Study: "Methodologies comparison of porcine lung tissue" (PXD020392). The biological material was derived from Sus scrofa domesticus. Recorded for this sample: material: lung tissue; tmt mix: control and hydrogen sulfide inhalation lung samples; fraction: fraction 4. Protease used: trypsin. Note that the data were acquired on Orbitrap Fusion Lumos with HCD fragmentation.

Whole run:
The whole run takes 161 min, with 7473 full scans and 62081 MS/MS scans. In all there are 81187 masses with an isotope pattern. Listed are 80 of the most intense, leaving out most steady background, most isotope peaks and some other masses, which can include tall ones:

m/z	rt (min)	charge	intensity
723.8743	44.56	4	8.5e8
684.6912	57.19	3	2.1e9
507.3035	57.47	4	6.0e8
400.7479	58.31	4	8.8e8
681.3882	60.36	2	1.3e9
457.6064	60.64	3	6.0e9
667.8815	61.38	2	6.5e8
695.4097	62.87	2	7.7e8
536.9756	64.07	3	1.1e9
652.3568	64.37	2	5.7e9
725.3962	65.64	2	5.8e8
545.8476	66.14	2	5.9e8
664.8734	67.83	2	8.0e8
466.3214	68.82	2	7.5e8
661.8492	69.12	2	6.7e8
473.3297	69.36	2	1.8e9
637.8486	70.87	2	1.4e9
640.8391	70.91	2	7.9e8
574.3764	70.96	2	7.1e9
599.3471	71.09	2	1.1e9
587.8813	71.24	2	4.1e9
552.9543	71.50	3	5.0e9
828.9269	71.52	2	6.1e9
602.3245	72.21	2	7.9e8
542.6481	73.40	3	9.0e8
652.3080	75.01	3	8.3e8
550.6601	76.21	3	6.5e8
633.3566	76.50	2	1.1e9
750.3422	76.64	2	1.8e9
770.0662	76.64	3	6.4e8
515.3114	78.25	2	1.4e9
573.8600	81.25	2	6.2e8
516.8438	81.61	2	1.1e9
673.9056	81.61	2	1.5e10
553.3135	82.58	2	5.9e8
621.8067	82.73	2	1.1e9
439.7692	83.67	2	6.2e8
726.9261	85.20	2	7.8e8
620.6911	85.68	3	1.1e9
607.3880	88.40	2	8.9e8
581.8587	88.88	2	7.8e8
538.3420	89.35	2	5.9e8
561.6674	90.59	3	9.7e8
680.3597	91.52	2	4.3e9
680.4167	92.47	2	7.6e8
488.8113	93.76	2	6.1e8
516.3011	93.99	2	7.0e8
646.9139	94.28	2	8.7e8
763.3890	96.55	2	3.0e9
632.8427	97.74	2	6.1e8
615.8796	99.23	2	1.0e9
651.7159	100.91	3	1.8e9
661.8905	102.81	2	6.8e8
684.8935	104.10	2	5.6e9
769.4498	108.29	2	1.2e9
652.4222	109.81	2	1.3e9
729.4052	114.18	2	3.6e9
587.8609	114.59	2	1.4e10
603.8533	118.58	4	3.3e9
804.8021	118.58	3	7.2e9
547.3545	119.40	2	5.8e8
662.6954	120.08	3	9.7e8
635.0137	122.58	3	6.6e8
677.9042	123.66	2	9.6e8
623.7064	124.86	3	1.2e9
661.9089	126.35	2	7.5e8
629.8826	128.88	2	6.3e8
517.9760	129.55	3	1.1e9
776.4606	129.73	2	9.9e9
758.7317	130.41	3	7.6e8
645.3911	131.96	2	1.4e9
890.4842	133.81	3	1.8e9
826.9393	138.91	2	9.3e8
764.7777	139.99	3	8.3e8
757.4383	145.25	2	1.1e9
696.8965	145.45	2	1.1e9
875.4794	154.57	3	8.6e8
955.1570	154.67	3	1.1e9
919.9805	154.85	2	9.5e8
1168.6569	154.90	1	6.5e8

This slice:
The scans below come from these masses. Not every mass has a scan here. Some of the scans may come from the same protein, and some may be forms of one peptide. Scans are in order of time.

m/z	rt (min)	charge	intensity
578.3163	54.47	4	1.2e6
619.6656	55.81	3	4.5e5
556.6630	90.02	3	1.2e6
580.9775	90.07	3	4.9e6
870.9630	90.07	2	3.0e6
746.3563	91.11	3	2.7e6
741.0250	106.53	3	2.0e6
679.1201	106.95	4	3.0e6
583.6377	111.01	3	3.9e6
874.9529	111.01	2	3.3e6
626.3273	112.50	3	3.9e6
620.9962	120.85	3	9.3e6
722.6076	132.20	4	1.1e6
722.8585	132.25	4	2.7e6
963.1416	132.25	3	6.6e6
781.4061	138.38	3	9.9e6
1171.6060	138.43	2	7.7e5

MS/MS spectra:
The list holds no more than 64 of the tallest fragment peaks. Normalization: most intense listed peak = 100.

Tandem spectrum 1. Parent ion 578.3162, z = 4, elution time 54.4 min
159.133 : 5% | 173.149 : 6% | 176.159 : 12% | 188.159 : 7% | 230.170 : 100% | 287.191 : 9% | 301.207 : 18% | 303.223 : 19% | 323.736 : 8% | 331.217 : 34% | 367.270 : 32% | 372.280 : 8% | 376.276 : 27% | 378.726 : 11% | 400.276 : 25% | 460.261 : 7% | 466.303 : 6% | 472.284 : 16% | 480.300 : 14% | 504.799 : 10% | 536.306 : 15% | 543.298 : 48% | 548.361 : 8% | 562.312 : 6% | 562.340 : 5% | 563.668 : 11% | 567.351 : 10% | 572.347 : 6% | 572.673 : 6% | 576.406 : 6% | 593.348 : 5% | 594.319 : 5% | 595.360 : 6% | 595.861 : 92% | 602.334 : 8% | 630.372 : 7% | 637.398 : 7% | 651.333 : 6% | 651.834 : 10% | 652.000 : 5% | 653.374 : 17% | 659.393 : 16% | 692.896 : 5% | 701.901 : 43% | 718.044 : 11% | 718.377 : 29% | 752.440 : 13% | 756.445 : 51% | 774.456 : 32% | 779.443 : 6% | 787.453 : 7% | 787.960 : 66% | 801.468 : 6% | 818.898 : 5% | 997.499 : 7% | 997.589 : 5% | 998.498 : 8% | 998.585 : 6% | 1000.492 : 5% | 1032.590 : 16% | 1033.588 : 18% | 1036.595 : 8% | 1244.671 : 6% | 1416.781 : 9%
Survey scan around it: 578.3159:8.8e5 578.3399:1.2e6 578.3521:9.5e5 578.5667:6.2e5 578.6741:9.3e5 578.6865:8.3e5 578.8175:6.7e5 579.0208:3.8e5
Proposed peptide: [TMT6plex]-K[TMT6plex]SPGDEDDK[TMT6plex]DC[Carbamidomethyl]K[TMT6plex]
Confidence in the match: high, 90%
Next best: none
Assignments:
159.133 : 5% none | 173.149 : 6% none | 176.159 : 12% none | 188.159 : 7% none | 230.170 : 100% tag ion | 287.191 : 9% none | 301.207 : 18% none | 303.223 : 19% none | 323.736 : 8% none | 331.217 : 34% none | 367.270 : 32% none | 372.280 : 8% none | 376.276 : 27% y1 | 378.726 : 11% none | 400.276 : 25% none | 460.261 : 7% none | 466.303 : 6% none | 472.284 : 16% b5++ | 480.300 : 14% none | 504.799 : 10% y4++ | 536.306 : 15% y2 | 543.298 : 48% none | 548.361 : 8% none | 562.312 : 6% y5++ | 562.340 : 5% none | 563.668 : 11% none | 567.351 : 10% none | 572.347 : 6% none | 572.673 : 6% none | 576.406 : 6% none | 593.348 : 5% none | 594.319 : 5% b7++ | 595.360 : 6% none | 595.861 : 92% none | 602.334 : 8% none | 630.372 : 7% none | 637.398 : 7% none | 651.333 : 6% y3 | 651.834 : 10% b8++ | 652.000 : 5% none | 653.374 : 17% none | 659.393 : 16% none | 692.896 : 5% none | 701.901 : 43% none | 718.044 : 11% none | 718.377 : 29% none | 752.440 : 13% none | 756.445 : 51% none | 774.456 : 32% none | 779.443 : 6% none | 787.453 : 7% none | 787.960 : 66% none | 801.468 : 6% none | 818.898 : 5% y10++ | 997.499 : 7% none | 997.589 : 5% none | 998.498 : 8% none | 998.585 : 6% none | 1000.492 : 5% none | 1032.590 : 16% none | 1033.588 : 18% none | 1036.595 : 8% none | 1244.671 : 6% none | 1416.781 : 9% none

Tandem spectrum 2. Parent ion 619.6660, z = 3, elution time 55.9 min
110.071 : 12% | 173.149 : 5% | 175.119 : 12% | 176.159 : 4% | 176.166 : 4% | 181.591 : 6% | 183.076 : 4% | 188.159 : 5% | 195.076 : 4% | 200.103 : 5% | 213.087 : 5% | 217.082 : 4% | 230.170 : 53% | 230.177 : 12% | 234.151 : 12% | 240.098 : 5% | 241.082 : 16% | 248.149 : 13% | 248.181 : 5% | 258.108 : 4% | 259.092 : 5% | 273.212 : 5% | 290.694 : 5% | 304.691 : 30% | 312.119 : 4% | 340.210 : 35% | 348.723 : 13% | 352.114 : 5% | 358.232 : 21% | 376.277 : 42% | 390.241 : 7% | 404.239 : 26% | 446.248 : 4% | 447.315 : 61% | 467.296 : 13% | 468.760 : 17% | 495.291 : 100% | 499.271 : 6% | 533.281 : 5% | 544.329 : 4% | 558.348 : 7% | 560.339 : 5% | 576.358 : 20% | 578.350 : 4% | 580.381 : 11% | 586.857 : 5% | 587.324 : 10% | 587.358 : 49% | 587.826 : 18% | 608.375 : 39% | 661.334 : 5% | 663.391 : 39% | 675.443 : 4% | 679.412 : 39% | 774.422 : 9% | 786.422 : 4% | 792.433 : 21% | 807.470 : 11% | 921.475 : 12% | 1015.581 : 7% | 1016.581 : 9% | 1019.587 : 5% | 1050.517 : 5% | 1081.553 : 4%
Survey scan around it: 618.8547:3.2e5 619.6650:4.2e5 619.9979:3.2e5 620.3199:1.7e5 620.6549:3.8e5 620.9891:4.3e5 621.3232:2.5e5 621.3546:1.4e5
Proposed peptide: [TMT6plex]-QHLAQEEESEAK[TMT6plex]
Confidence in the match: very high, 99%
Next best: none
Assignments:
110.071 : 12% imm H | 173.149 : 5% none | 175.119 : 12% none | 176.159 : 4% none | 176.166 : 4% none | 181.591 : 6% none | 183.076 : 4% none | 188.159 : 5% none | 195.076 : 4% none | 200.103 : 5% internal AQ | 213.087 : 5% none | 217.082 : 4% internal ES | 230.170 : 53% tag ion | 230.177 : 12% none | 234.151 : 12% none | 240.098 : 5% internal QE-H2O | 241.082 : 16% internal EE-H2O | 248.149 : 13% b2++ | 248.181 : 5% none | 258.108 : 4% internal QE | 259.092 : 5% internal EE | 273.212 : 5% none | 290.694 : 5% none | 304.691 : 30% b3++ | 312.119 : 4% none | 340.210 : 35% b4++ | 348.723 : 13% none | 352.114 : 5% none | 358.232 : 21% b1 | 376.277 : 42% y1 | 390.241 : 7% none | 404.239 : 26% b5++ | 446.248 : 4% none | 447.315 : 61% y2 | 467.296 : 13% a2 | 468.760 : 17% b6++ | 495.291 : 100% b2 | 499.271 : 6% none | 533.281 : 5% b7++ | 544.329 : 4% none | 558.348 : 7% y3-H2O | 560.339 : 5% none | 576.358 : 20% y3 | 578.350 : 4% none | 580.381 : 11% a3 | 586.857 : 5% none | 587.324 : 10% none | 587.358 : 49% none | 587.826 : 18% none | 608.375 : 39% b3 | 661.334 : 5% none | 663.391 : 39% y4 | 675.443 : 4% none | 679.412 : 39% b4 | 774.422 : 9% y5-H2O | 786.422 : 4% none | 792.433 : 21% y5 | 807.470 : 11% b5 | 921.475 : 12% y6 | 1015.581 : 7% none | 1016.581 : 9% none | 1019.587 : 5% none | 1050.517 : 5% y7 | 1081.553 : 4% none

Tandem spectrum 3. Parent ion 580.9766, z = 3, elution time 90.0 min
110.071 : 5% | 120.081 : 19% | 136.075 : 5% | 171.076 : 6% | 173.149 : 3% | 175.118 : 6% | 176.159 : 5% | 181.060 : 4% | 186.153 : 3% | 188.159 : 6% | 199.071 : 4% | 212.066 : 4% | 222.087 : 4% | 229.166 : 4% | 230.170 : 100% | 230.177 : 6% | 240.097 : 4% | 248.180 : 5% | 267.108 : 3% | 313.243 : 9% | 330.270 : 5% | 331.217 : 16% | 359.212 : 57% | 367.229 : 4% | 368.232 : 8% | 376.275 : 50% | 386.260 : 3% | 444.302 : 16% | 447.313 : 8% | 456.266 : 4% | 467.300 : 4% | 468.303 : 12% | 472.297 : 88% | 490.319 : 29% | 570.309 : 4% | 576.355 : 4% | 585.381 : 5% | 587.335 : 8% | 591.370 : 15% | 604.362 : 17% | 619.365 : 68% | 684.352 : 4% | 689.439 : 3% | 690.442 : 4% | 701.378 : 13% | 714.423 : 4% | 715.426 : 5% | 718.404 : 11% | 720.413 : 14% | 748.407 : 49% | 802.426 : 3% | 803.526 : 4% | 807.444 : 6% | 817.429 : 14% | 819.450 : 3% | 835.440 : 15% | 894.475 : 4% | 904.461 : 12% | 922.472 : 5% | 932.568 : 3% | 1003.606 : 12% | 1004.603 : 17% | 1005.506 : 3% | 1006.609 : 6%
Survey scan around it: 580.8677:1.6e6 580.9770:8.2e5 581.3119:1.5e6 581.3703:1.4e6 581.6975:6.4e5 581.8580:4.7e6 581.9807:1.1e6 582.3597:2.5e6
Proposed peptide: [TMT6plex]-ELFESSTNNNK[TMT6plex]
Confidence in the match: very high, 99%
Next best: none
Assignments:
110.071 : 5% none | 120.081 : 19% imm F | 136.075 : 5% none | 171.076 : 6% none | 173.149 : 3% none | 175.118 : 6% none | 176.159 : 5% none | 181.060 : 4% none | 186.153 : 3% none | 188.159 : 6% none | 199.071 : 4% none | 212.066 : 4% none | 222.087 : 4% none | 229.166 : 4% none | 230.170 : 100% tag ion | 230.177 : 6% none | 240.097 : 4% none | 248.180 : 5% none | 267.108 : 3% none | 313.243 : 9% none | 330.270 : 5% none | 331.217 : 16% a1 | 359.212 : 57% b1 | 367.229 : 4% none | 368.232 : 8% none | 376.275 : 50% y1 | 386.260 : 3% none | 444.302 : 16% a2 | 447.313 : 8% none | 456.266 : 4% none | 467.300 : 4% none | 468.303 : 12% none | 472.297 : 88% b2 | 490.319 : 29% y2 | 570.309 : 4% none | 576.355 : 4% none | 585.381 : 5% none | 587.335 : 8% y3-NH3 | 591.370 : 15% a3 | 604.362 : 17% y3 | 619.365 : 68% b3 | 684.352 : 4% none | 689.439 : 3% none | 690.442 : 4% none | 701.378 : 13% y4-NH3 | 714.423 : 4% none | 715.426 : 5% none | 718.404 : 11% y4 | 720.413 : 14% a4 | 748.407 : 49% b4 | 802.426 : 3% y5-NH3 | 803.526 : 4% none | 807.444 : 6% a5 | 817.429 : 14% b5-H2O | 819.450 : 3% y5 | 835.440 : 15% b5 | 894.475 : 4% a6 | 904.461 : 12% b6-H2O | 922.472 : 5% b6 | 932.568 : 3% none | 1003.606 : 12% none | 1004.603 : 17% none | 1005.506 : 3% b7-H2O | 1006.609 : 6% none

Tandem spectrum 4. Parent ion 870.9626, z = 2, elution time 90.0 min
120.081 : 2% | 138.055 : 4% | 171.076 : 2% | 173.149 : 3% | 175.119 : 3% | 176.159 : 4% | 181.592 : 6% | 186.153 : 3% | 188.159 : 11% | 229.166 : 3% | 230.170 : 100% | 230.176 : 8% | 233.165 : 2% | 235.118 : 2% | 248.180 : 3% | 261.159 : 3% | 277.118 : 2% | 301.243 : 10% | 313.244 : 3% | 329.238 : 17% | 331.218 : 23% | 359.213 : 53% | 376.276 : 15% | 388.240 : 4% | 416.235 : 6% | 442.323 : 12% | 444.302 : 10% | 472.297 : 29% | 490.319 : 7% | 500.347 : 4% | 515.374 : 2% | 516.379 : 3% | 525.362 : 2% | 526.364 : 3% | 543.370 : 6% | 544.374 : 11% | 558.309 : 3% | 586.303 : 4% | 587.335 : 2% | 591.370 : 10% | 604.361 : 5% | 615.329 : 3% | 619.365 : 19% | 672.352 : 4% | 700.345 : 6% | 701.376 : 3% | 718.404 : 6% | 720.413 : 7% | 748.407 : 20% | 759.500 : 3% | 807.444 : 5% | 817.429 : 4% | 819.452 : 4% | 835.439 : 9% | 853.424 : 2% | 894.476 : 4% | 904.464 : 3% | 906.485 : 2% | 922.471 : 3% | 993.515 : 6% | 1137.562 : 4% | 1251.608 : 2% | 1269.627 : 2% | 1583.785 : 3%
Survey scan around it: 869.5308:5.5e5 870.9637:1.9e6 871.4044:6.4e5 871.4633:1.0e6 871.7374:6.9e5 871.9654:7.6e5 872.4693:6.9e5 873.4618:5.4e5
The same neutral mass as scan 3, in a different charge state and at about the same time. Recurring here: scan 3's b4, b5, b6, y1, y2, y3, y4 and y5.
Proposed peptide: [TMT6plex]-ELFESSTNNNK[TMT6plex]
Confidence in the match: very high, 99%
Next best: none
Assignments:
120.081 : 2% imm F | 138.055 : 4% none | 171.076 : 2% none | 173.149 : 3% none | 175.119 : 3% none | 176.159 : 4% none | 181.592 : 6% none | 186.153 : 3% none | 188.159 : 11% none | 229.166 : 3% none | 230.170 : 100% tag ion | 230.176 : 8% none | 233.165 : 2% internal LF-CO | 235.118 : 2% none | 248.180 : 3% none | 261.159 : 3% internal LF | 277.118 : 2% internal FE | 301.243 : 10% none | 313.244 : 3% none | 329.238 : 17% none | 331.218 : 23% a1 | 359.213 : 53% b1 | 376.276 : 15% y1 | 388.240 : 4% none | 416.235 : 6% none | 442.323 : 12% none | 444.302 : 10% a2 | 472.297 : 29% b2 | 490.319 : 7% y2 | 500.347 : 4% none | 515.374 : 2% none | 516.379 : 3% none | 525.362 : 2% none | 526.364 : 3% none | 543.370 : 6% none | 544.374 : 11% none | 558.309 : 3% none | 586.303 : 4% none | 587.335 : 2% y3-NH3 | 591.370 : 10% a3 | 604.361 : 5% y3 | 615.329 : 3% none | 619.365 : 19% b3 | 672.352 : 4% none | 700.345 : 6% none | 701.376 : 3% y4-NH3 | 718.404 : 6% y4 | 720.413 : 7% a4 | 748.407 : 20% b4 | 759.500 : 3% none | 807.444 : 5% a5 | 817.429 : 4% b5-H2O | 819.452 : 4% y5 | 835.439 : 9% b5 | 853.424 : 2% none | 894.476 : 4% a6 | 904.464 : 3% b6-H2O | 906.485 : 2% y6 | 922.471 : 3% b6 | 993.515 : 6% y7 | 1137.562 : 4% b8 | 1251.608 : 2% b9 | 1269.627 : 2% y9 | 1583.785 : 3% none

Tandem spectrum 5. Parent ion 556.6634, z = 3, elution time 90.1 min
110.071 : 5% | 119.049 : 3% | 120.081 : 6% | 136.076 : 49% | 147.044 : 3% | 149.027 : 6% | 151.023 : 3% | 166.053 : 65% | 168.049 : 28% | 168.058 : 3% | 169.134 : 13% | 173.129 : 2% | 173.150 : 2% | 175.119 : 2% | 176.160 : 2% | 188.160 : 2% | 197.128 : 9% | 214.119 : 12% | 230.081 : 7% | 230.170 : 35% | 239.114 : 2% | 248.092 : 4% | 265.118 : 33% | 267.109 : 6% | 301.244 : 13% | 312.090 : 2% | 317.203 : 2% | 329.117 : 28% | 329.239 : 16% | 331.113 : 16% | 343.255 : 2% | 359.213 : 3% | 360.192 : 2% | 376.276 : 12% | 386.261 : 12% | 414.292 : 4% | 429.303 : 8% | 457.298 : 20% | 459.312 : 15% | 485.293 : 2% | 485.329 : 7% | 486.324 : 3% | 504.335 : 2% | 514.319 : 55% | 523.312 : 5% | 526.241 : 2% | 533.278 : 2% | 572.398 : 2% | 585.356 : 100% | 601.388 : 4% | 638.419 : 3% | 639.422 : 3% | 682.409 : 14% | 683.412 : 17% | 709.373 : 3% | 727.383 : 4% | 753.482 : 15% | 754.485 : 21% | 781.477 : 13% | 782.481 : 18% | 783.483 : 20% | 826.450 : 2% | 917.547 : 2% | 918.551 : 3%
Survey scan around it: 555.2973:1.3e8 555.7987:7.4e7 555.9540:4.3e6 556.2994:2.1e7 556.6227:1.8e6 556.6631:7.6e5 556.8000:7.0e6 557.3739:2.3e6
Proposed peptide: [TMT6plex]-EPPSSVLQPQK[TMT6plex]
Confidence in the match: moderate, 65%
Next best: none
Assignments:
110.071 : 5% none | 119.049 : 3% none | 120.081 : 6% none | 136.076 : 49% none | 147.044 : 3% none | 149.027 : 6% none | 151.023 : 3% none | 166.053 : 65% none | 168.049 : 28% none | 168.058 : 3% none | 169.134 : 13% none | 173.129 : 2% none | 173.150 : 2% none | 175.119 : 2% none | 176.160 : 2% none | 188.160 : 2% none | 197.128 : 9% none | 214.119 : 12% none | 230.081 : 7% none | 230.170 : 35% tag ion | 239.114 : 2% none | 248.092 : 4% none | 265.118 : 33% none | 267.109 : 6% none | 301.244 : 13% none | 312.090 : 2% none | 317.203 : 2% none | 329.117 : 28% none | 329.239 : 16% none | 331.113 : 16% none | 343.255 : 2% none | 359.213 : 3% b1 | 360.192 : 2% none | 376.276 : 12% y1 | 386.261 : 12% none | 414.292 : 4% none | 429.303 : 8% none | 457.298 : 20% none | 459.312 : 15% none | 485.293 : 2% none | 485.329 : 7% none | 486.324 : 3% y2-H2O | 504.335 : 2% y2 | 514.319 : 55% none | 523.312 : 5% none | 526.241 : 2% none | 533.278 : 2% none | 572.398 : 2% none | 585.356 : 100% none | 601.388 : 4% y3 | 638.419 : 3% none | 639.422 : 3% none | 682.409 : 14% none | 683.412 : 17% none | 709.373 : 3% b5-H2O | 727.383 : 4% b5 | 753.482 : 15% none | 754.485 : 21% none | 781.477 : 13% none | 782.481 : 18% none | 783.483 : 20% none | 826.450 : 2% b6 | 917.547 : 2% none | 918.551 : 3% none

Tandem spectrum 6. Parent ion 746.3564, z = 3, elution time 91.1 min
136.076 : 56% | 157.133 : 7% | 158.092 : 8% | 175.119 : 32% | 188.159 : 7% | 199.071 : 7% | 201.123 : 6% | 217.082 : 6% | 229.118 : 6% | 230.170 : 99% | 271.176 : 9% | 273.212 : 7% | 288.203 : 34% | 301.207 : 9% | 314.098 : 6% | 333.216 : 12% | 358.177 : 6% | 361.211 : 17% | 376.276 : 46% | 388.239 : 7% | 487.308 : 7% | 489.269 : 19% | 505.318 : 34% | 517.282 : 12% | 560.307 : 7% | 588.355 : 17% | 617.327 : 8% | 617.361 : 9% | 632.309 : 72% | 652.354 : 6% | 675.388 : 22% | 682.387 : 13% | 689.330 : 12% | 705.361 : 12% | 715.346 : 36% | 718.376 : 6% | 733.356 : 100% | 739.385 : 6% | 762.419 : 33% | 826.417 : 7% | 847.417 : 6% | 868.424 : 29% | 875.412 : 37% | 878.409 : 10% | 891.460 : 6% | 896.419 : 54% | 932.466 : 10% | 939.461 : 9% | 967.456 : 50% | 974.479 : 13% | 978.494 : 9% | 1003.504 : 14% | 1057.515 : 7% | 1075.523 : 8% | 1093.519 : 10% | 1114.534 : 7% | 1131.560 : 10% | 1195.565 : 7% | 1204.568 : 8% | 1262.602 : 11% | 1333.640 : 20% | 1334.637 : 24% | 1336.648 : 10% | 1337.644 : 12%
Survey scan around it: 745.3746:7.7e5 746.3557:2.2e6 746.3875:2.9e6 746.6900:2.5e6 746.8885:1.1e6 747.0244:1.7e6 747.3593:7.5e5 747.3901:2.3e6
Proposed peptide: [TMT6plex]-ASEDTYALDSESSM[Oxidation]EK[TMT6plex]
Confidence in the match: very high, 99%
Next best: none
Assignments:
136.076 : 56% imm Y | 157.133 : 7% none | 158.092 : 8% none | 175.119 : 32% none | 188.159 : 7% none | 199.071 : 7% internal SE-H2O | 201.123 : 6% internal LD-CO | 217.082 : 6% internal SE | 229.118 : 6% internal LD | 230.170 : 99% tag ion | 271.176 : 9% none | 273.212 : 7% a1 | 288.203 : 34% none | 301.207 : 9% b1 | 314.098 : 6% none | 333.216 : 12% none | 358.177 : 6% none | 361.211 : 17% none | 376.276 : 46% y1 | 388.239 : 7% b2 | 487.308 : 7% y2-H2O | 489.269 : 19% none | 505.318 : 34% y2 | 517.282 : 12% b3 | 560.307 : 7% none | 588.355 : 17% y3-CH4SO | 617.327 : 8% none | 617.361 : 9% none | 632.309 : 72% b4 | 652.354 : 6% y3 | 675.388 : 22% y4-CH4SO | 682.387 : 13% none | 689.330 : 12% none | 705.361 : 12% a5 | 715.346 : 36% b5-H2O | 718.376 : 6% none | 733.356 : 100% b5 | 739.385 : 6% y4 | 762.419 : 33% y5-CH4SO | 826.417 : 7% y5 | 847.417 : 6% none | 868.424 : 29% a6 | 875.412 : 37% none | 878.409 : 10% b6-H2O | 891.460 : 6% y6-CH4SO | 896.419 : 54% b6 | 932.466 : 10% none | 939.461 : 9% a7 | 967.456 : 50% b7 | 974.479 : 13% none | 978.494 : 9% y7-CH4SO | 1003.504 : 14% none | 1057.515 : 7% none | 1075.523 : 8% none | 1093.519 : 10% y8-CH4SO | 1114.534 : 7% none | 1131.560 : 10% none | 1195.565 : 7% b9 | 1204.568 : 8% none | 1262.602 : 11% none | 1333.640 : 20% none | 1334.637 : 24% none | 1336.648 : 10% none | 1337.644 : 12% none
Likely co-fragmented peptide: [TMT6plex]-MQAGEEVTELR [z=2] - y1 175.119, y2 288.203, b2 489.269, b3 560.307, b4 617.327, y5 617.361, b6 875.412, y8 932.466, b7 974.479, y9 1003.504, b8 1075.523, y10 1131.560, b9 1204.568

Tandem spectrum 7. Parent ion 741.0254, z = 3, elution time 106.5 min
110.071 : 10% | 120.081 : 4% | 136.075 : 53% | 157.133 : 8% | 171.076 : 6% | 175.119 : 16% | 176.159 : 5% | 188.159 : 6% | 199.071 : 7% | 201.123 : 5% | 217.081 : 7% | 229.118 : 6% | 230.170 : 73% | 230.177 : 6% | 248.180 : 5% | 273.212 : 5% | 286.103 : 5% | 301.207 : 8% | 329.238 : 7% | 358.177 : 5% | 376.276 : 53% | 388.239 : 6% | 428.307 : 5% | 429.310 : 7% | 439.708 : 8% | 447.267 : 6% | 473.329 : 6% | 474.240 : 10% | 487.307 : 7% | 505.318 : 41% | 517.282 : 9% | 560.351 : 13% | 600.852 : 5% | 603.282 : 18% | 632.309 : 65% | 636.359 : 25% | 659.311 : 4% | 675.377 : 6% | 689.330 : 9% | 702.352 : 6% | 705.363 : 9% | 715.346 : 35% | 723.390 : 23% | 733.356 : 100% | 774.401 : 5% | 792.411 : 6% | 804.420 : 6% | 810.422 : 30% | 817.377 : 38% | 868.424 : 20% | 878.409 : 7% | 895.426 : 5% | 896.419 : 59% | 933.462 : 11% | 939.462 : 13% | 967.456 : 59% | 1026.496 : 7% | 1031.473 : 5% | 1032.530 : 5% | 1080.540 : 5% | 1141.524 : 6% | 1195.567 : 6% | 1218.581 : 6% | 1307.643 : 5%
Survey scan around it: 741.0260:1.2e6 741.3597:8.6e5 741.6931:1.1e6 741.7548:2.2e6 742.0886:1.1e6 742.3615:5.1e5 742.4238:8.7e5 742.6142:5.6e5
Against scan 6, the neutral mass is about 15.99 Da lighter. Recurring here: scan 6's b3, b4, b5, b6, b7, b9, y1 and y2. Moved by the same mass: scan 6's y3 to 636.359, y4 to 723.390, y5 to 810.422.
Proposed peptide: [TMT6plex]-ASEDTYALDSESSMEK[TMT6plex]
Confidence in the match: very high, 99%
Next best: none
Assignments:
110.071 : 10% none | 120.081 : 4% none | 136.075 : 53% imm Y | 157.133 : 8% none | 171.076 : 6% none | 175.119 : 16% none | 176.159 : 5% none | 188.159 : 6% none | 199.071 : 7% internal SE-H2O | 201.123 : 5% internal LD-CO | 217.081 : 7% internal SE | 229.118 : 6% internal LD | 230.170 : 73% tag ion | 230.177 : 6% none | 248.180 : 5% none | 273.212 : 5% a1 | 286.103 : 5% none | 301.207 : 8% b1 | 329.238 : 7% none | 358.177 : 5% none | 376.276 : 53% y1 | 388.239 : 6% b2 | 428.307 : 5% none | 429.310 : 7% none | 439.708 : 8% none | 447.267 : 6% none | 473.329 : 6% none | 474.240 : 10% none | 487.307 : 7% y2-H2O | 505.318 : 41% y2 | 517.282 : 9% b3 | 560.351 : 13% none | 600.852 : 5% none | 603.282 : 18% none | 632.309 : 65% b4 | 636.359 : 25% y3 | 659.311 : 4% none | 675.377 : 6% none | 689.330 : 9% none | 702.352 : 6% none | 705.363 : 9% a5 | 715.346 : 35% b5-H2O | 723.390 : 23% y4 | 733.356 : 100% b5 | 774.401 : 5% none | 792.411 : 6% y5-H2O | 804.420 : 6% none | 810.422 : 30% y5 | 817.377 : 38% none | 868.424 : 20% a6 | 878.409 : 7% b6-H2O | 895.426 : 5% none | 896.419 : 59% b6 | 933.462 : 11% none | 939.462 : 13% y6 | 967.456 : 59% b7 | 1026.496 : 7% y7 | 1031.473 : 5% none | 1032.530 : 5% none | 1080.540 : 5% b8 | 1141.524 : 6% y8 | 1195.567 : 6% b9 | 1218.581 : 6% none | 1307.643 : 5% y10-H2O

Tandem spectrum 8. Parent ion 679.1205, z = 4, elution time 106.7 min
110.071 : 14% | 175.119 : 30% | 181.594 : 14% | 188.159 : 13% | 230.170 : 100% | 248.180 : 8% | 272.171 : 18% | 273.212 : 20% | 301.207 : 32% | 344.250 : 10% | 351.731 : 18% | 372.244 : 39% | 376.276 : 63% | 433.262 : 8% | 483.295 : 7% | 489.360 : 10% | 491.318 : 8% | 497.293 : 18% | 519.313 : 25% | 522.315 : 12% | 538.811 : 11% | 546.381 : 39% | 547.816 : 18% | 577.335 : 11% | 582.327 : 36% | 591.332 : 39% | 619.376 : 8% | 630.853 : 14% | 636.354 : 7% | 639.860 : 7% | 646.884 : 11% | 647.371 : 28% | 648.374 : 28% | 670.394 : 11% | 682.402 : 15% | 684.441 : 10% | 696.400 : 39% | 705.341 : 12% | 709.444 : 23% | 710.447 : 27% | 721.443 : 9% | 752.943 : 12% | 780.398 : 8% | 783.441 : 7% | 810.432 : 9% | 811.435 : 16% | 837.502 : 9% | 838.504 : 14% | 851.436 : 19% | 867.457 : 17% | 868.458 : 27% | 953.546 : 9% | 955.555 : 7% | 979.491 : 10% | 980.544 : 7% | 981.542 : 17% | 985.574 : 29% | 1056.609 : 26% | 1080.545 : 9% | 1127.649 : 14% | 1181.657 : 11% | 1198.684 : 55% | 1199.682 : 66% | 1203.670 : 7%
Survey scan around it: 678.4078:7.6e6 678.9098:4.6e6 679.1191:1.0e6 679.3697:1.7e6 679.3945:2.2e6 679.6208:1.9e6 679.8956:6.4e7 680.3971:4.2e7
Proposed peptide: [TMT6plex]-K[TMT6plex]DYQTSPLLETQAEEHLPR
Confidence in the match: very high, 99%
Next best: none
Assignments:
110.071 : 14% imm H | 175.119 : 30% y1 | 181.594 : 14% none | 188.159 : 13% none | 230.170 : 100% tag ion | 248.180 : 8% none | 272.171 : 18% y2 | 273.212 : 20% none | 301.207 : 32% none | 344.250 : 10% none | 351.731 : 18% b2++ | 372.244 : 39% none | 376.276 : 63% none | 433.262 : 8% b3++ | 483.295 : 7% none | 489.360 : 10% none | 491.318 : 8% none | 497.293 : 18% b4++ | 519.313 : 25% none | 522.315 : 12% y4 | 538.811 : 11% b5-H2O++ | 546.381 : 39% none | 547.816 : 18% b5++ | 577.335 : 11% none | 582.327 : 36% b6-H2O++ | 591.332 : 39% b6++ | 619.376 : 8% none | 630.853 : 14% b7-H2O++ | 636.354 : 7% none | 639.860 : 7% b7++ | 646.884 : 11% none | 647.371 : 28% none | 648.374 : 28% none | 670.394 : 11% none | 682.402 : 15% none | 684.441 : 10% b2-H2O | 696.400 : 39% b8++ | 705.341 : 12% none | 709.444 : 23% none | 710.447 : 27% none | 721.443 : 9% none | 752.943 : 12% b9++ | 780.398 : 8% y6 | 783.441 : 7% none | 810.432 : 9% none | 811.435 : 16% none | 837.502 : 9% none | 838.504 : 14% none | 851.436 : 19% y7 | 867.457 : 17% none | 868.458 : 27% none | 953.546 : 9% none | 955.555 : 7% none | 979.491 : 10% y8 | 980.544 : 7% none | 981.542 : 17% none | 985.574 : 29% none | 1056.609 : 26% none | 1080.545 : 9% y9 | 1127.649 : 14% none | 1181.657 : 11% b6 | 1198.684 : 55% none | 1199.682 : 66% none | 1203.670 : 7% none
Likely co-fragmented peptide: [TMT6plex]-AAFQYGIK[TMT6plex] [z=2] - b2 372.244, y1 376.276, y2 489.360, b3 519.313, y3 546.381, b4 647.371, y4 709.444, b5 810.432, y5 837.502, b6 867.457, b7 980.544

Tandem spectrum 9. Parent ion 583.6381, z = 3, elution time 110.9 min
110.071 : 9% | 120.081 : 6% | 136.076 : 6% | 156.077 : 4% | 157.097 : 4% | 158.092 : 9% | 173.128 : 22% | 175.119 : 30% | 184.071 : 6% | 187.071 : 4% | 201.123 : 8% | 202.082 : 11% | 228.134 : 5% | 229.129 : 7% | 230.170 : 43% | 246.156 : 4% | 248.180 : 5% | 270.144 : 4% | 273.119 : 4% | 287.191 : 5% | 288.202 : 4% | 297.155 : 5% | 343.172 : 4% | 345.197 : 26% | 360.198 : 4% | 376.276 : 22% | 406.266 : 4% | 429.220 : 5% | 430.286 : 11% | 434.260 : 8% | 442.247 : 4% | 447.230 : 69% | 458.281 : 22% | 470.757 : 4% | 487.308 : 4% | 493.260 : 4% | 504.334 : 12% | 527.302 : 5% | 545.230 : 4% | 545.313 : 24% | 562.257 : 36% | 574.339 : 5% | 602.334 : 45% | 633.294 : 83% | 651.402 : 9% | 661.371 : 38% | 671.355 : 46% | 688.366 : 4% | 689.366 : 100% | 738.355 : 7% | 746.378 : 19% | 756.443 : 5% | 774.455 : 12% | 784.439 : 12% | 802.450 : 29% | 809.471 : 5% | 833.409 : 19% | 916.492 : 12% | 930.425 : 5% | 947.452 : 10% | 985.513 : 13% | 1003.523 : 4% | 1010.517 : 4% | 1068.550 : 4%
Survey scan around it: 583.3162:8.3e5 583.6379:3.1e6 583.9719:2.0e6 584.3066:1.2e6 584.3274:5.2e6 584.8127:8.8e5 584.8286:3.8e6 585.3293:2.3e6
Proposed peptide: [TMT6plex]-DISGSLNSLADSNAR
Confidence in the match: very high, 99%
Next best: none
Assignments:
110.071 : 9% none | 120.081 : 6% none | 136.076 : 6% none | 156.077 : 4% none | 157.097 : 4% none | 158.092 : 9% y1-NH3 | 173.128 : 22% internal IS-CO | 175.119 : 30% y1 | 184.071 : 6% internal NS-H2O | 187.071 : 4% internal AD | 201.123 : 8% internal IS | 202.082 : 11% internal NS | 228.134 : 5% internal LN | 229.129 : 7% y2-NH3 | 230.170 : 43% tag ion | 246.156 : 4% y2 | 248.180 : 5% none | 270.144 : 4% none | 273.119 : 4% y5-NH3++ | 287.191 : 5% none | 288.202 : 4% none | 297.155 : 5% none | 343.172 : 4% y3-NH3 | 345.197 : 26% b1 | 360.198 : 4% y3 | 376.276 : 22% none | 406.266 : 4% none | 429.220 : 5% y4-H2O | 430.286 : 11% a2 | 434.260 : 8% none | 442.247 : 4% none | 447.230 : 69% y4 | 458.281 : 22% b2 | 470.757 : 4% none | 487.308 : 4% none | 493.260 : 4% none | 504.334 : 12% none | 527.302 : 5% b3-H2O | 545.230 : 4% y5-NH3 | 545.313 : 24% b3 | 562.257 : 36% y5 | 574.339 : 5% a4 | 602.334 : 45% b4 | 633.294 : 83% y6 | 651.402 : 9% none | 661.371 : 38% a5 | 671.355 : 46% b5-H2O | 688.366 : 4% none | 689.366 : 100% b5 | 738.355 : 7% none | 746.378 : 19% y7 | 756.443 : 5% none | 774.455 : 12% a6 | 784.439 : 12% b6-H2O | 802.450 : 29% b6 | 809.471 : 5% none | 833.409 : 19% y8 | 916.492 : 12% b7 | 930.425 : 5% y9-NH3 | 947.452 : 10% y9 | 985.513 : 13% b8-H2O | 1003.523 : 4% b8 | 1010.517 : 4% none | 1068.550 : 4% none

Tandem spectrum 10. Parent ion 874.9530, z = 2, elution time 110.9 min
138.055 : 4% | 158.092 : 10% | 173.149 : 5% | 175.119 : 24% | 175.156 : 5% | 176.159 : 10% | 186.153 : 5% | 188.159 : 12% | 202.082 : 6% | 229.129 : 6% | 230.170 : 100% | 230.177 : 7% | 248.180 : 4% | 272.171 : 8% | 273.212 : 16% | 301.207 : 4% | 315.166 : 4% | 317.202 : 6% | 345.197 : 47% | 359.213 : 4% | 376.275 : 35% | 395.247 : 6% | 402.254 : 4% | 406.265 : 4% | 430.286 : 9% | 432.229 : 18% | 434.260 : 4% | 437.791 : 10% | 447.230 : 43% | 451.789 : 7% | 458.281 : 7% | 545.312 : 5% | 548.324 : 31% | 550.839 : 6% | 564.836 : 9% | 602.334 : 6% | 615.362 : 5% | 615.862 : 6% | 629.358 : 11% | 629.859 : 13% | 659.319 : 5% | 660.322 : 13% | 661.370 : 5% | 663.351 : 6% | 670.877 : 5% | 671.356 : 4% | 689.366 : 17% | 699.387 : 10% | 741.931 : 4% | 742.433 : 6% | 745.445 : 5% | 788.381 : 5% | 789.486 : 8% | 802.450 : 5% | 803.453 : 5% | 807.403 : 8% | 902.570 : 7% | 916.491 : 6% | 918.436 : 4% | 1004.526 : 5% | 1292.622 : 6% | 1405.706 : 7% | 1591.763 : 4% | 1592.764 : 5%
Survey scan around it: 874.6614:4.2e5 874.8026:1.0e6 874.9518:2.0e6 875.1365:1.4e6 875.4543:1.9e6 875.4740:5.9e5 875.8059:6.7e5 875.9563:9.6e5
Same neutral mass as scan 9, at another charge and at about the same time. Recurring here: scan 9's b2, b3, b4, b5, b6, b7, y1 and y4.
Proposed peptide: [TMT6plex]-DISGSLNSLADSNAR
Confidence in the match: very high, 99%
Next best: none
Assignments:
138.055 : 4% none | 158.092 : 10% y1-NH3 | 173.149 : 5% none | 175.119 : 24% y1 | 175.156 : 5% none | 176.159 : 10% none | 186.153 : 5% none | 188.159 : 12% none | 202.082 : 6% none | 229.129 : 6% y2-NH3 | 230.170 : 100% tag ion | 230.177 : 7% none | 248.180 : 4% none | 272.171 : 8% none | 273.212 : 16% none | 301.207 : 4% none | 315.166 : 4% internal SLN | 317.202 : 6% a1 | 345.197 : 47% b1 | 359.213 : 4% none | 376.275 : 35% none | 395.247 : 6% none | 402.254 : 4% none | 406.265 : 4% none | 430.286 : 9% a2 | 432.229 : 18% none | 434.260 : 4% none | 437.791 : 10% none | 447.230 : 43% y4 | 451.789 : 7% none | 458.281 : 7% b2 | 545.312 : 5% b3 | 548.324 : 31% none | 550.839 : 6% none | 564.836 : 9% none | 602.334 : 6% b4 | 615.362 : 5% none | 615.862 : 6% none | 629.358 : 11% none | 629.859 : 13% none | 659.319 : 5% none | 660.322 : 13% none | 661.370 : 5% a5 | 663.351 : 6% none | 670.877 : 5% none | 671.356 : 4% b5-H2O | 689.366 : 17% b5 | 699.387 : 10% none | 741.931 : 4% none | 742.433 : 6% none | 745.445 : 5% none | 788.381 : 5% none | 789.486 : 8% none | 802.450 : 5% b6 | 803.453 : 5% b6 13C | 807.403 : 8% none | 902.570 : 7% none | 916.491 : 6% b7 | 918.436 : 4% none | 1004.526 : 5% none | 1292.622 : 6% none | 1405.706 : 7% none | 1591.763 : 4% none | 1592.764 : 5% none

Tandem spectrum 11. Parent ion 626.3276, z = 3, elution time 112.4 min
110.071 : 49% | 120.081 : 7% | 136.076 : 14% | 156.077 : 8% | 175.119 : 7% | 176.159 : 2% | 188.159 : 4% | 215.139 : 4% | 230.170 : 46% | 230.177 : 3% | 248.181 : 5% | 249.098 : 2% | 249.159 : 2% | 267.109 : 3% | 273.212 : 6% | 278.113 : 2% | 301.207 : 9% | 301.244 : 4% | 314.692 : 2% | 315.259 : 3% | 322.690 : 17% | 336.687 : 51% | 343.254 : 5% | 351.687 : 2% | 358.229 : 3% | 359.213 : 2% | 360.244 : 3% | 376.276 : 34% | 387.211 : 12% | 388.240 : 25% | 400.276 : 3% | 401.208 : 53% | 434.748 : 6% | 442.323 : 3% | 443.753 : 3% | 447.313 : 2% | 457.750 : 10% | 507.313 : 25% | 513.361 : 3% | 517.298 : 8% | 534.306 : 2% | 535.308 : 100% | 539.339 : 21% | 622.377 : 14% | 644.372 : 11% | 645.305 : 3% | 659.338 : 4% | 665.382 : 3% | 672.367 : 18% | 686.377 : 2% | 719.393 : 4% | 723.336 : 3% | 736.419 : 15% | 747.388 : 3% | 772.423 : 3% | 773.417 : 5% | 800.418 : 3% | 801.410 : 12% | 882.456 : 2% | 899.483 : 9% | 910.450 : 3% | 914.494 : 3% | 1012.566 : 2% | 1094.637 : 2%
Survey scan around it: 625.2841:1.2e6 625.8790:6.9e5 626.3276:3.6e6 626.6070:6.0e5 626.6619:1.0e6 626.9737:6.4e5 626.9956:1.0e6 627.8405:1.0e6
Proposed peptide: [TMT6plex]-ASFHELYNM[Oxidation]YK[TMT6plex]
Confidence in the match: very high, 99%
Next best: none
Assignments:
110.071 : 49% imm H | 120.081 : 7% imm F | 136.076 : 14% imm Y | 156.077 : 8% none | 175.119 : 7% none | 176.159 : 2% none | 188.159 : 4% none | 215.139 : 4% none | 230.170 : 46% tag ion | 230.177 : 3% none | 248.181 : 5% none | 249.098 : 2% internal HE-H2O | 249.159 : 2% none | 267.109 : 3% internal HE | 273.212 : 6% a1 | 278.113 : 2% internal YN | 301.207 : 9% b1 | 301.244 : 4% none | 314.692 : 2% none | 315.259 : 3% none | 322.690 : 17% none | 336.687 : 51% b4++ | 343.254 : 5% none | 351.687 : 2% none | 358.229 : 3% none | 359.213 : 2% none | 360.244 : 3% a2 | 376.276 : 34% y1 | 387.211 : 12% none | 388.240 : 25% b2 | 400.276 : 3% none | 401.208 : 53% b5++ | 434.748 : 6% none | 442.323 : 3% none | 443.753 : 3% none | 447.313 : 2% none | 457.750 : 10% b6++ | 507.313 : 25% a3 | 513.361 : 3% none | 517.298 : 8% b3-H2O | 534.306 : 2% none | 535.308 : 100% b3 | 539.339 : 21% y2 | 622.377 : 14% y3-CH4SO | 644.372 : 11% a4 | 645.305 : 3% none | 659.338 : 4% none | 665.382 : 3% none | 672.367 : 18% b4 | 686.377 : 2% y3 | 719.393 : 4% none | 723.336 : 3% none | 736.419 : 15% y4-CH4SO | 747.388 : 3% none | 772.423 : 3% none | 773.417 : 5% a5 | 800.418 : 3% y4 | 801.410 : 12% b5 | 882.456 : 2% none | 899.483 : 9% y5-CH4SO | 910.450 : 3% none | 914.494 : 3% b6 | 1012.566 : 2% y6-CH4SO | 1094.637 : 2% none

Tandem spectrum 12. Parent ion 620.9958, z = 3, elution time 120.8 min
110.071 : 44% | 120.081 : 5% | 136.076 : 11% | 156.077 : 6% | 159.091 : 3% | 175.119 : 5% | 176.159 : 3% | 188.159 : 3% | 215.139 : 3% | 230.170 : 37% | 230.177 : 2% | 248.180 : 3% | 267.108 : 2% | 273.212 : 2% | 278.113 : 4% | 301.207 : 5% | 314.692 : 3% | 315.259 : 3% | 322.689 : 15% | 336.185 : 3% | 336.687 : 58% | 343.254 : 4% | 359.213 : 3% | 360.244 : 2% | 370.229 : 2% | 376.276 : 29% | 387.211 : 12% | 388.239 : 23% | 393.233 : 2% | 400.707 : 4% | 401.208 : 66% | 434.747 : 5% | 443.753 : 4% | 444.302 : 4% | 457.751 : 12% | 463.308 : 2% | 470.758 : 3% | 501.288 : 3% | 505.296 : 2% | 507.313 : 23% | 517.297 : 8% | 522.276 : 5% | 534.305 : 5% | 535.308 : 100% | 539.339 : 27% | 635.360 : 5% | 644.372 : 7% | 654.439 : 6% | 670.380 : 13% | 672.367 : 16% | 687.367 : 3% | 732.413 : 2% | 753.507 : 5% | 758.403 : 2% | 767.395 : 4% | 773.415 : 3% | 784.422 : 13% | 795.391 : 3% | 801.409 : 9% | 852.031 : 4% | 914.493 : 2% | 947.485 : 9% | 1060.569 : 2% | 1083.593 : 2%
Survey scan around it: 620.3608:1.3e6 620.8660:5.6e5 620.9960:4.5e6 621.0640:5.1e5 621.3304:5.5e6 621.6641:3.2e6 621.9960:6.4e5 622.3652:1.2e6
Against scan 11, this peptide measures about 16.00 Da lighter. The peaks in common include scan 11's b4, b4++, b5, b5++, b6, b6++, y1 and y2. Shifted by that mass: that scan's y3 to 670.380, y4 to 784.422.
Proposed peptide: [TMT6plex]-ASFHELYNMYK[TMT6plex]
Confidence in the match: very high, 99%
Next best: none
Assignments:
110.071 : 44% imm H | 120.081 : 5% imm F | 136.076 : 11% imm Y | 156.077 : 6% none | 159.091 : 3% none | 175.119 : 5% none | 176.159 : 3% none | 188.159 : 3% none | 215.139 : 3% none | 230.170 : 37% tag ion | 230.177 : 2% none | 248.180 : 3% none | 267.108 : 2% internal HE | 273.212 : 2% a1 | 278.113 : 4% internal YN | 301.207 : 5% b1 | 314.692 : 3% none | 315.259 : 3% none | 322.689 : 15% none | 336.185 : 3% none | 336.687 : 58% b4++ | 343.254 : 4% none | 359.213 : 3% none | 360.244 : 2% a2 | 370.229 : 2% b2-H2O | 376.276 : 29% y1 | 387.211 : 12% none | 388.239 : 23% b2 | 393.233 : 2% none | 400.707 : 4% none | 401.208 : 66% b5++ | 434.747 : 5% none | 443.753 : 4% none | 444.302 : 4% none | 457.751 : 12% b6++ | 463.308 : 2% none | 470.758 : 3% none | 501.288 : 3% none | 505.296 : 2% none | 507.313 : 23% a3 | 517.297 : 8% b3-H2O | 522.276 : 5% y6-NH3++ | 534.305 : 5% none | 535.308 : 100% b3 | 539.339 : 27% y2 | 635.360 : 5% none | 644.372 : 7% a4 | 654.439 : 6% none | 670.380 : 13% y3 | 672.367 : 16% b4 | 687.367 : 3% none | 732.413 : 2% none | 753.507 : 5% none | 758.403 : 2% none | 767.395 : 4% y4-NH3 | 773.415 : 3% a5 | 784.422 : 13% y4 | 795.391 : 3% none | 801.409 : 9% b5 | 852.031 : 4% none | 914.493 : 2% b6 | 947.485 : 9% y5 | 1060.569 : 2% y6 | 1083.593 : 2% none

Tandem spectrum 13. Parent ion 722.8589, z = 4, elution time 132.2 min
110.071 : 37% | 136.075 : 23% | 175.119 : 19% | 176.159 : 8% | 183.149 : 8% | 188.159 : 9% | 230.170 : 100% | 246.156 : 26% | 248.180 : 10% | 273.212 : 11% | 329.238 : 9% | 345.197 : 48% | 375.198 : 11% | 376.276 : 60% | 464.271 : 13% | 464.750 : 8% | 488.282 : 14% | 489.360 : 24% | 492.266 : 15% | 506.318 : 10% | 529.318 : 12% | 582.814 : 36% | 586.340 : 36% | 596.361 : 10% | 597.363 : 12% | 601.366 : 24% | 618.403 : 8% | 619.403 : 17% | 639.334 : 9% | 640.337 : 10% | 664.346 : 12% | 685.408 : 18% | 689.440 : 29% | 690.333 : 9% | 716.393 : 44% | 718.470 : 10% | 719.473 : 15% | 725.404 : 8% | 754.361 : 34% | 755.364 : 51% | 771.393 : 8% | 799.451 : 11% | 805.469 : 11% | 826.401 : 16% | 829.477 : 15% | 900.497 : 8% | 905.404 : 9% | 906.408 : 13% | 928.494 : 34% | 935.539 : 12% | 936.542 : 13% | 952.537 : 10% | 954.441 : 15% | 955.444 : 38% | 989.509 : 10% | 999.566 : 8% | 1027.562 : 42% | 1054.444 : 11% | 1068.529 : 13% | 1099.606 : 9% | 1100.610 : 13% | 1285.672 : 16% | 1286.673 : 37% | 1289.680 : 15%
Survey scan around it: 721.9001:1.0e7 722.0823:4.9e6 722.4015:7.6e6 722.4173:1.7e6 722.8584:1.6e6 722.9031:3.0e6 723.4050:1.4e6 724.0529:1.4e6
Proposed peptide: [TMT6plex]-EGLGVNEVHYVDNQDC[Carbamidomethyl]IDLIEAR with an M+1 precursor
Confidence in the match: very high, 99%
Next best: none
Assignments:
110.071 : 37% imm H | 136.075 : 23% imm Y | 175.119 : 19% y1 | 176.159 : 8% none | 183.149 : 8% none | 188.159 : 9% none | 230.170 : 100% tag ion | 246.156 : 26% y2 | 248.180 : 10% none | 273.212 : 11% none | 329.238 : 9% none | 345.197 : 48% none | 375.198 : 11% y3 | 376.276 : 60% none | 464.271 : 13% none | 464.750 : 8% none | 488.282 : 14% y4 | 489.360 : 24% none | 492.266 : 15% none | 506.318 : 10% none | 529.318 : 12% b3 | 582.814 : 36% b9++ | 586.340 : 36% b4 | 596.361 : 10% none | 597.363 : 12% none | 601.366 : 24% y5 | 618.403 : 8% none | 619.403 : 17% none | 639.334 : 9% none | 640.337 : 10% none | 664.346 : 12% b10++ | 685.408 : 18% b5 | 689.440 : 29% none | 690.333 : 9% none | 716.393 : 44% y6 | 718.470 : 10% none | 719.473 : 15% none | 725.404 : 8% none | 754.361 : 34% none | 755.364 : 51% none | 771.393 : 8% b12++ | 799.451 : 11% b6 | 805.469 : 11% none | 826.401 : 16% none | 829.477 : 15% y7 | 900.497 : 8% a7 | 905.404 : 9% none | 906.408 : 13% none | 928.494 : 34% b7 | 935.539 : 12% none | 936.542 : 13% none | 952.537 : 10% none | 954.441 : 15% none | 955.444 : 38% none | 989.509 : 10% y8 | 999.566 : 8% a8 | 1027.562 : 42% b8 | 1054.444 : 11% none | 1068.529 : 13% none | 1099.606 : 9% none | 1100.610 : 13% none | 1285.672 : 16% none | 1286.673 : 37% none | 1289.680 : 15% none

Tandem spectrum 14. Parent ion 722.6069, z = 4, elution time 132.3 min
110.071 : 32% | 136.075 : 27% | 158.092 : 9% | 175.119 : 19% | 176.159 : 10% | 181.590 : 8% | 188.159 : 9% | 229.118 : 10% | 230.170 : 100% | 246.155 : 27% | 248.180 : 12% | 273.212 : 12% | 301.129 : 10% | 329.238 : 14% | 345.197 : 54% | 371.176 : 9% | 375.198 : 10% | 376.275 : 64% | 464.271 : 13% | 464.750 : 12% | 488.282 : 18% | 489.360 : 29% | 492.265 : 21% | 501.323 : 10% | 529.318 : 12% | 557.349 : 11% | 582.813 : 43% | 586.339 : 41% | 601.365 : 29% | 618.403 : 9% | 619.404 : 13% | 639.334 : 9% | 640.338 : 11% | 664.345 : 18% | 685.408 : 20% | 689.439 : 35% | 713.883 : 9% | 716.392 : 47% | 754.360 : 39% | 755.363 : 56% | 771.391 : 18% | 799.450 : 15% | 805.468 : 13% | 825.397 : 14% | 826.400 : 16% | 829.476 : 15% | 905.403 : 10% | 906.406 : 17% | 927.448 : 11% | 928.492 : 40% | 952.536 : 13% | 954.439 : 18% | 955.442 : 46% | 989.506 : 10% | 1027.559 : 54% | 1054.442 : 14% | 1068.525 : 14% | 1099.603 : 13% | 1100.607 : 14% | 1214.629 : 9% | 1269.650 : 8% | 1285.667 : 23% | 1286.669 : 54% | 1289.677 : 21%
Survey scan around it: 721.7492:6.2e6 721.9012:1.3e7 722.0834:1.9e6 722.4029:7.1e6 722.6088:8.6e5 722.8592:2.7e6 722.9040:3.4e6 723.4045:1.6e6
Proposed peptide: [TMT6plex]-EGLGVNEVHYVDNQDC[Carbamidomethyl]IDLIEAR
Confidence in the match: very high, 99%
Next best: none
Assignments:
110.071 : 32% imm H | 136.075 : 27% imm Y | 158.092 : 9% y1-NH3 | 175.119 : 19% y1 | 176.159 : 10% none | 181.590 : 8% none | 188.159 : 9% none | 229.118 : 10% none | 230.170 : 100% tag ion | 246.155 : 27% y2 | 248.180 : 12% none | 273.212 : 12% none | 301.129 : 10% none | 329.238 : 14% none | 345.197 : 54% none | 371.176 : 9% none | 375.198 : 10% y3 | 376.275 : 64% none | 464.271 : 13% none | 464.750 : 12% none | 488.282 : 18% y4 | 489.360 : 29% none | 492.265 : 21% none | 501.323 : 10% a3 | 529.318 : 12% b3 | 557.349 : 11% none | 582.813 : 43% b9++ | 586.339 : 41% b4 | 601.365 : 29% y5 | 618.403 : 9% none | 619.404 : 13% none | 639.334 : 9% none | 640.338 : 11% none | 664.345 : 18% b10++ | 685.408 : 20% b5 | 689.439 : 35% none | 713.883 : 9% b11++ | 716.392 : 47% y6 | 754.360 : 39% none | 755.363 : 56% none | 771.391 : 18% b12++ | 799.450 : 15% b6 | 805.468 : 13% none | 825.397 : 14% none | 826.400 : 16% none | 829.476 : 15% y7 | 905.403 : 10% none | 906.406 : 17% none | 927.448 : 11% none | 928.492 : 40% b7 | 952.536 : 13% none | 954.439 : 18% none | 955.442 : 46% none | 989.506 : 10% y8 | 1027.559 : 54% b8 | 1054.442 : 14% none | 1068.525 : 14% none | 1099.603 : 13% none | 1100.607 : 14% none | 1214.629 : 9% none | 1269.650 : 8% none | 1285.667 : 23% none | 1286.669 : 54% none | 1289.677 : 21% none
Likely co-fragmented peptide: [TMT6plex]-DFFDAEIK[TMT6plex] [z=2] - y1 376.275, y2 489.360, b2 492.265, y3 618.403, b3 639.334, y4 689.439, b4 754.360, b5 825.397, b6 954.439

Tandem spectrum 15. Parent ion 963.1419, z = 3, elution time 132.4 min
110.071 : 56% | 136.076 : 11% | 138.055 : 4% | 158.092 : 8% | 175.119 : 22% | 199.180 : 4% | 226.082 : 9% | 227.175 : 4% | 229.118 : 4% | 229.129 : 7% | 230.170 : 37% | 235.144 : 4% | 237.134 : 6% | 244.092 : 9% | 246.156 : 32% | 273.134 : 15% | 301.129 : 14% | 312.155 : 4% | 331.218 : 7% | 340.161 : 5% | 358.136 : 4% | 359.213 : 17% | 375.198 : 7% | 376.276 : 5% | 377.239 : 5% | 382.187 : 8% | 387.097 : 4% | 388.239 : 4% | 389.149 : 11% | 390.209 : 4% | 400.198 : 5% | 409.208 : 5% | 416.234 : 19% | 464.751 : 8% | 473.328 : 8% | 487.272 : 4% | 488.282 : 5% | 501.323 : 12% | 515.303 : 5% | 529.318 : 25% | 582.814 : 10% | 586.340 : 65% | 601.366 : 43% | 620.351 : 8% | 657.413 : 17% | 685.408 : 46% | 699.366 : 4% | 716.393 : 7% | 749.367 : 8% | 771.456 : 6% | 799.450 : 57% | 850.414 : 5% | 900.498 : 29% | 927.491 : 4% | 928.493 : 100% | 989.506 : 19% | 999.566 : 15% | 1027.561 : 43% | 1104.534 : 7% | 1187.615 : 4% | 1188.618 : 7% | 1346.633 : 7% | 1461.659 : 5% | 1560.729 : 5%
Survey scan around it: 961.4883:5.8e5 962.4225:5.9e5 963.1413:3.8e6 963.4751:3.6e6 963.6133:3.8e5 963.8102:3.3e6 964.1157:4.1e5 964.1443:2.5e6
The same neutral mass as scan 14, at another charge and at about the same time. The peaks in common include scan 14's b9++, y1, y2, y3, y4, y5, y6 and y8.
Proposed peptide: [TMT6plex]-EGLGVNEVHYVDNQDC[Carbamidomethyl]IDLIEAR
Confidence in the match: very high, 99%
Next best: none
Assignments:
110.071 : 56% imm H | 136.076 : 11% imm Y | 138.055 : 4% none | 158.092 : 8% y1-NH3 | 175.119 : 22% y1 | 199.180 : 4% internal LI-CO | 226.082 : 9% internal NE-H2O | 227.175 : 4% internal LI | 229.118 : 4% internal EV | 229.129 : 7% y2-NH3 | 230.170 : 37% tag ion | 235.144 : 4% none | 237.134 : 6% internal VH | 244.092 : 9% internal NE | 246.156 : 32% y2 | 273.134 : 15% internal HY-CO | 301.129 : 14% internal HY | 312.155 : 4% none | 331.218 : 7% a1 | 340.161 : 5% none | 358.136 : 4% internal DNQ | 359.213 : 17% b1 | 375.198 : 7% y3 | 376.276 : 5% none | 377.239 : 5% none | 382.187 : 8% none | 387.097 : 4% none | 388.239 : 4% a2 | 389.149 : 11% internal DC[Carbamidomethyl]I | 390.209 : 4% none | 400.198 : 5% internal VHY | 409.208 : 5% none | 416.234 : 19% b2 | 464.751 : 8% none | 473.328 : 8% none | 487.272 : 4% none | 488.282 : 5% y4 | 501.323 : 12% a3 | 515.303 : 5% none | 529.318 : 25% b3 | 582.814 : 10% b9++ | 586.340 : 65% b4 | 601.366 : 43% y5 | 620.351 : 8% none | 657.413 : 17% a5 | 685.408 : 46% b5 | 699.366 : 4% y6-NH3 | 716.393 : 7% y6 | 749.367 : 8% none | 771.456 : 6% a6 | 799.450 : 57% b6 | 850.414 : 5% none | 900.498 : 29% a7 | 927.491 : 4% none | 928.493 : 100% b7 | 989.506 : 19% y8 | 999.566 : 15% a8 | 1027.561 : 43% b8 | 1104.534 : 7% y9 | 1187.615 : 4% none | 1188.618 : 7% none | 1346.633 : 7% y11 | 1461.659 : 5% y12 | 1560.729 : 5% y13

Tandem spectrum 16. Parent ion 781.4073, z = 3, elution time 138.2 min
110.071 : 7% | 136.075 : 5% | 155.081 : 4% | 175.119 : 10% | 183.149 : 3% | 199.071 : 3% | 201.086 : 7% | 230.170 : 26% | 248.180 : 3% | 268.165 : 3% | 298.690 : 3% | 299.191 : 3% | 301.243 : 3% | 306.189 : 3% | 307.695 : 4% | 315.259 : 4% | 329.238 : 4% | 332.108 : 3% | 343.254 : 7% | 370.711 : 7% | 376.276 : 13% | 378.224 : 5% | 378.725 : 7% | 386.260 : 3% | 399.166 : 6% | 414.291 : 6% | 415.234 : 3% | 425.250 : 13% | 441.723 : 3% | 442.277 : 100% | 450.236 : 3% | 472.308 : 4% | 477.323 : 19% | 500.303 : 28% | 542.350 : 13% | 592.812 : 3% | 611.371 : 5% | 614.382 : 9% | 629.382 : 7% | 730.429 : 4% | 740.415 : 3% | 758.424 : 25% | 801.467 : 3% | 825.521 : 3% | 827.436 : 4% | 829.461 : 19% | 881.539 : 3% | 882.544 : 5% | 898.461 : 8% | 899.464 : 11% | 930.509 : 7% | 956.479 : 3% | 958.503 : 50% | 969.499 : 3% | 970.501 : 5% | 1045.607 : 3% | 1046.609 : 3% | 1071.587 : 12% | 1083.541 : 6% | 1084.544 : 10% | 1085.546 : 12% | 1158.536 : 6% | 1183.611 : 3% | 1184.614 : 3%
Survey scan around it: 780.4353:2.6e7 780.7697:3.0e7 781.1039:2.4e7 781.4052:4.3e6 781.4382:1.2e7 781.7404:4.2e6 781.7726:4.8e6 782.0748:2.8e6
Proposed peptide: [TMT6plex]-IAQSEAELISDEAQADPGLR
Confidence in the match: very high, 99%
Next best: none
Assignments:
110.071 : 7% none | 136.075 : 5% none | 155.081 : 4% internal PG | 175.119 : 10% y1 | 183.149 : 3% none | 199.071 : 3% none | 201.086 : 7% internal EA | 230.170 : 26% tag ion | 248.180 : 3% none | 268.165 : 3% internal PGL | 298.690 : 3% none | 299.191 : 3% none | 301.243 : 3% none | 306.189 : 3% none | 307.695 : 4% none | 315.259 : 4% a1 | 329.238 : 4% none | 332.108 : 3% internal SDE | 343.254 : 7% b1 | 370.711 : 7% none | 376.276 : 13% none | 378.224 : 5% none | 378.725 : 7% none | 386.260 : 3% none | 399.166 : 6% none | 414.291 : 6% b2 | 415.234 : 3% none | 425.250 : 13% y4-NH3 | 441.723 : 3% none | 442.277 : 100% y4 | 450.236 : 3% none | 472.308 : 4% none | 477.323 : 19% none | 500.303 : 28% none | 542.350 : 13% b3 | 592.812 : 3% none | 611.371 : 5% b4-H2O | 614.382 : 9% none | 629.382 : 7% b4 | 730.429 : 4% a5 | 740.415 : 3% b5-H2O | 758.424 : 25% b5 | 801.467 : 3% a6 | 825.521 : 3% none | 827.436 : 4% y8 | 829.461 : 19% b6 | 881.539 : 3% none | 882.544 : 5% none | 898.461 : 8% none | 899.464 : 11% none | 930.509 : 7% a7 | 956.479 : 3% y9 | 958.503 : 50% b7 | 969.499 : 3% none | 970.501 : 5% none | 1045.607 : 3% none | 1046.609 : 3% none | 1071.587 : 12% b8 | 1083.541 : 6% none | 1084.544 : 10% none | 1085.546 : 12% none | 1158.536 : 6% y11 | 1183.611 : 3% none | 1184.614 : 3% none
Likely co-fragmented peptide: [TMT6plex]-VGNPWDANVLYGPLHTK[TMT6plex] [z=3] - y1 376.276, b2 386.260, y2 477.323, b3 500.303, y3 614.382, y6 881.539, b6 898.461, b7 969.499, b8 1083.541

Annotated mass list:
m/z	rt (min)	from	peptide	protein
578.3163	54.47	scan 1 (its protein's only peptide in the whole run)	[TMT6plex]-K[TMT6plex]SPGDEDDK[TMT6plex]DC[Carbamidomethyl]K[TMT6plex]	HDGFL3 (rests on one peptide)
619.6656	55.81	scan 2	[TMT6plex]-QHLAQEEESEAK[TMT6plex]	PES1
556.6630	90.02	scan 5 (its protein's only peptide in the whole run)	[TMT6plex]-EPPSSVLQPQK[TMT6plex] (uncertain)	LARP4B, if the peptide is right (rests on one peptide)
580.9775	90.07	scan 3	[TMT6plex]-ELFESSTNNNK[TMT6plex]	MYO6
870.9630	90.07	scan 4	[TMT6plex]-ELFESSTNNNK[TMT6plex]	MYO6
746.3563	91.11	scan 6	[TMT6plex]-ASEDTYALDSESSM[Oxidation]EK[TMT6plex]	PES1
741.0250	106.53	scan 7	[TMT6plex]-ASEDTYALDSESSMEK[TMT6plex]	PES1
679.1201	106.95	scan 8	[TMT6plex]-K[TMT6plex]DYQTSPLLETQAEEHLPR	Scinderin (A0A8D0N471)
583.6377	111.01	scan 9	[TMT6plex]-DISGSLNSLADSNAR	Metastasis-associated protein MTA2 isoform X1 (A0A480EL16)
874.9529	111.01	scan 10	[TMT6plex]-DISGSLNSLADSNAR	Metastasis-associated protein MTA2 isoform X1 (A0A480EL16)
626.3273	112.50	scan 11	[TMT6plex]-ASFHELYNM[Oxidation]YK[TMT6plex]	MYO6
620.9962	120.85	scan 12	[TMT6plex]-ASFHELYNMYK[TMT6plex]	MYO6
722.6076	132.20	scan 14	[TMT6plex]-EGLGVNEVHYVDNQDC[Carbamidomethyl]IDLIEAR	MYO6
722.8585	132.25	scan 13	[TMT6plex]-EGLGVNEVHYVDNQDC[Carbamidomethyl]IDLIEAR with an M+1 precursor	MYO6
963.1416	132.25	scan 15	[TMT6plex]-EGLGVNEVHYVDNQDC[Carbamidomethyl]IDLIEAR	MYO6
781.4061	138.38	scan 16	[TMT6plex]-IAQSEAELISDEAQADPGLR	MYO6
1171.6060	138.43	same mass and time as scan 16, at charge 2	[TMT6plex]-IAQSEAELISDEAQADPGLR	MYO6

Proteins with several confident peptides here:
- Scans 2, 6 and 7: 2 peptides of Pescadillo homolog (PES1, A0A8D0YMU1). These scans cover residues 260-275 and 532-543 of its 598 residues.
- Scans 3, 4, 11, 12, 13, 14, 15 and 16: 4 peptides of Unconventional myosin-VI (MYO6, A0A4X1V1K9). These scans cover residues 499-521, 619-629, 709-719 and 1016-1035 of its 1285 residues.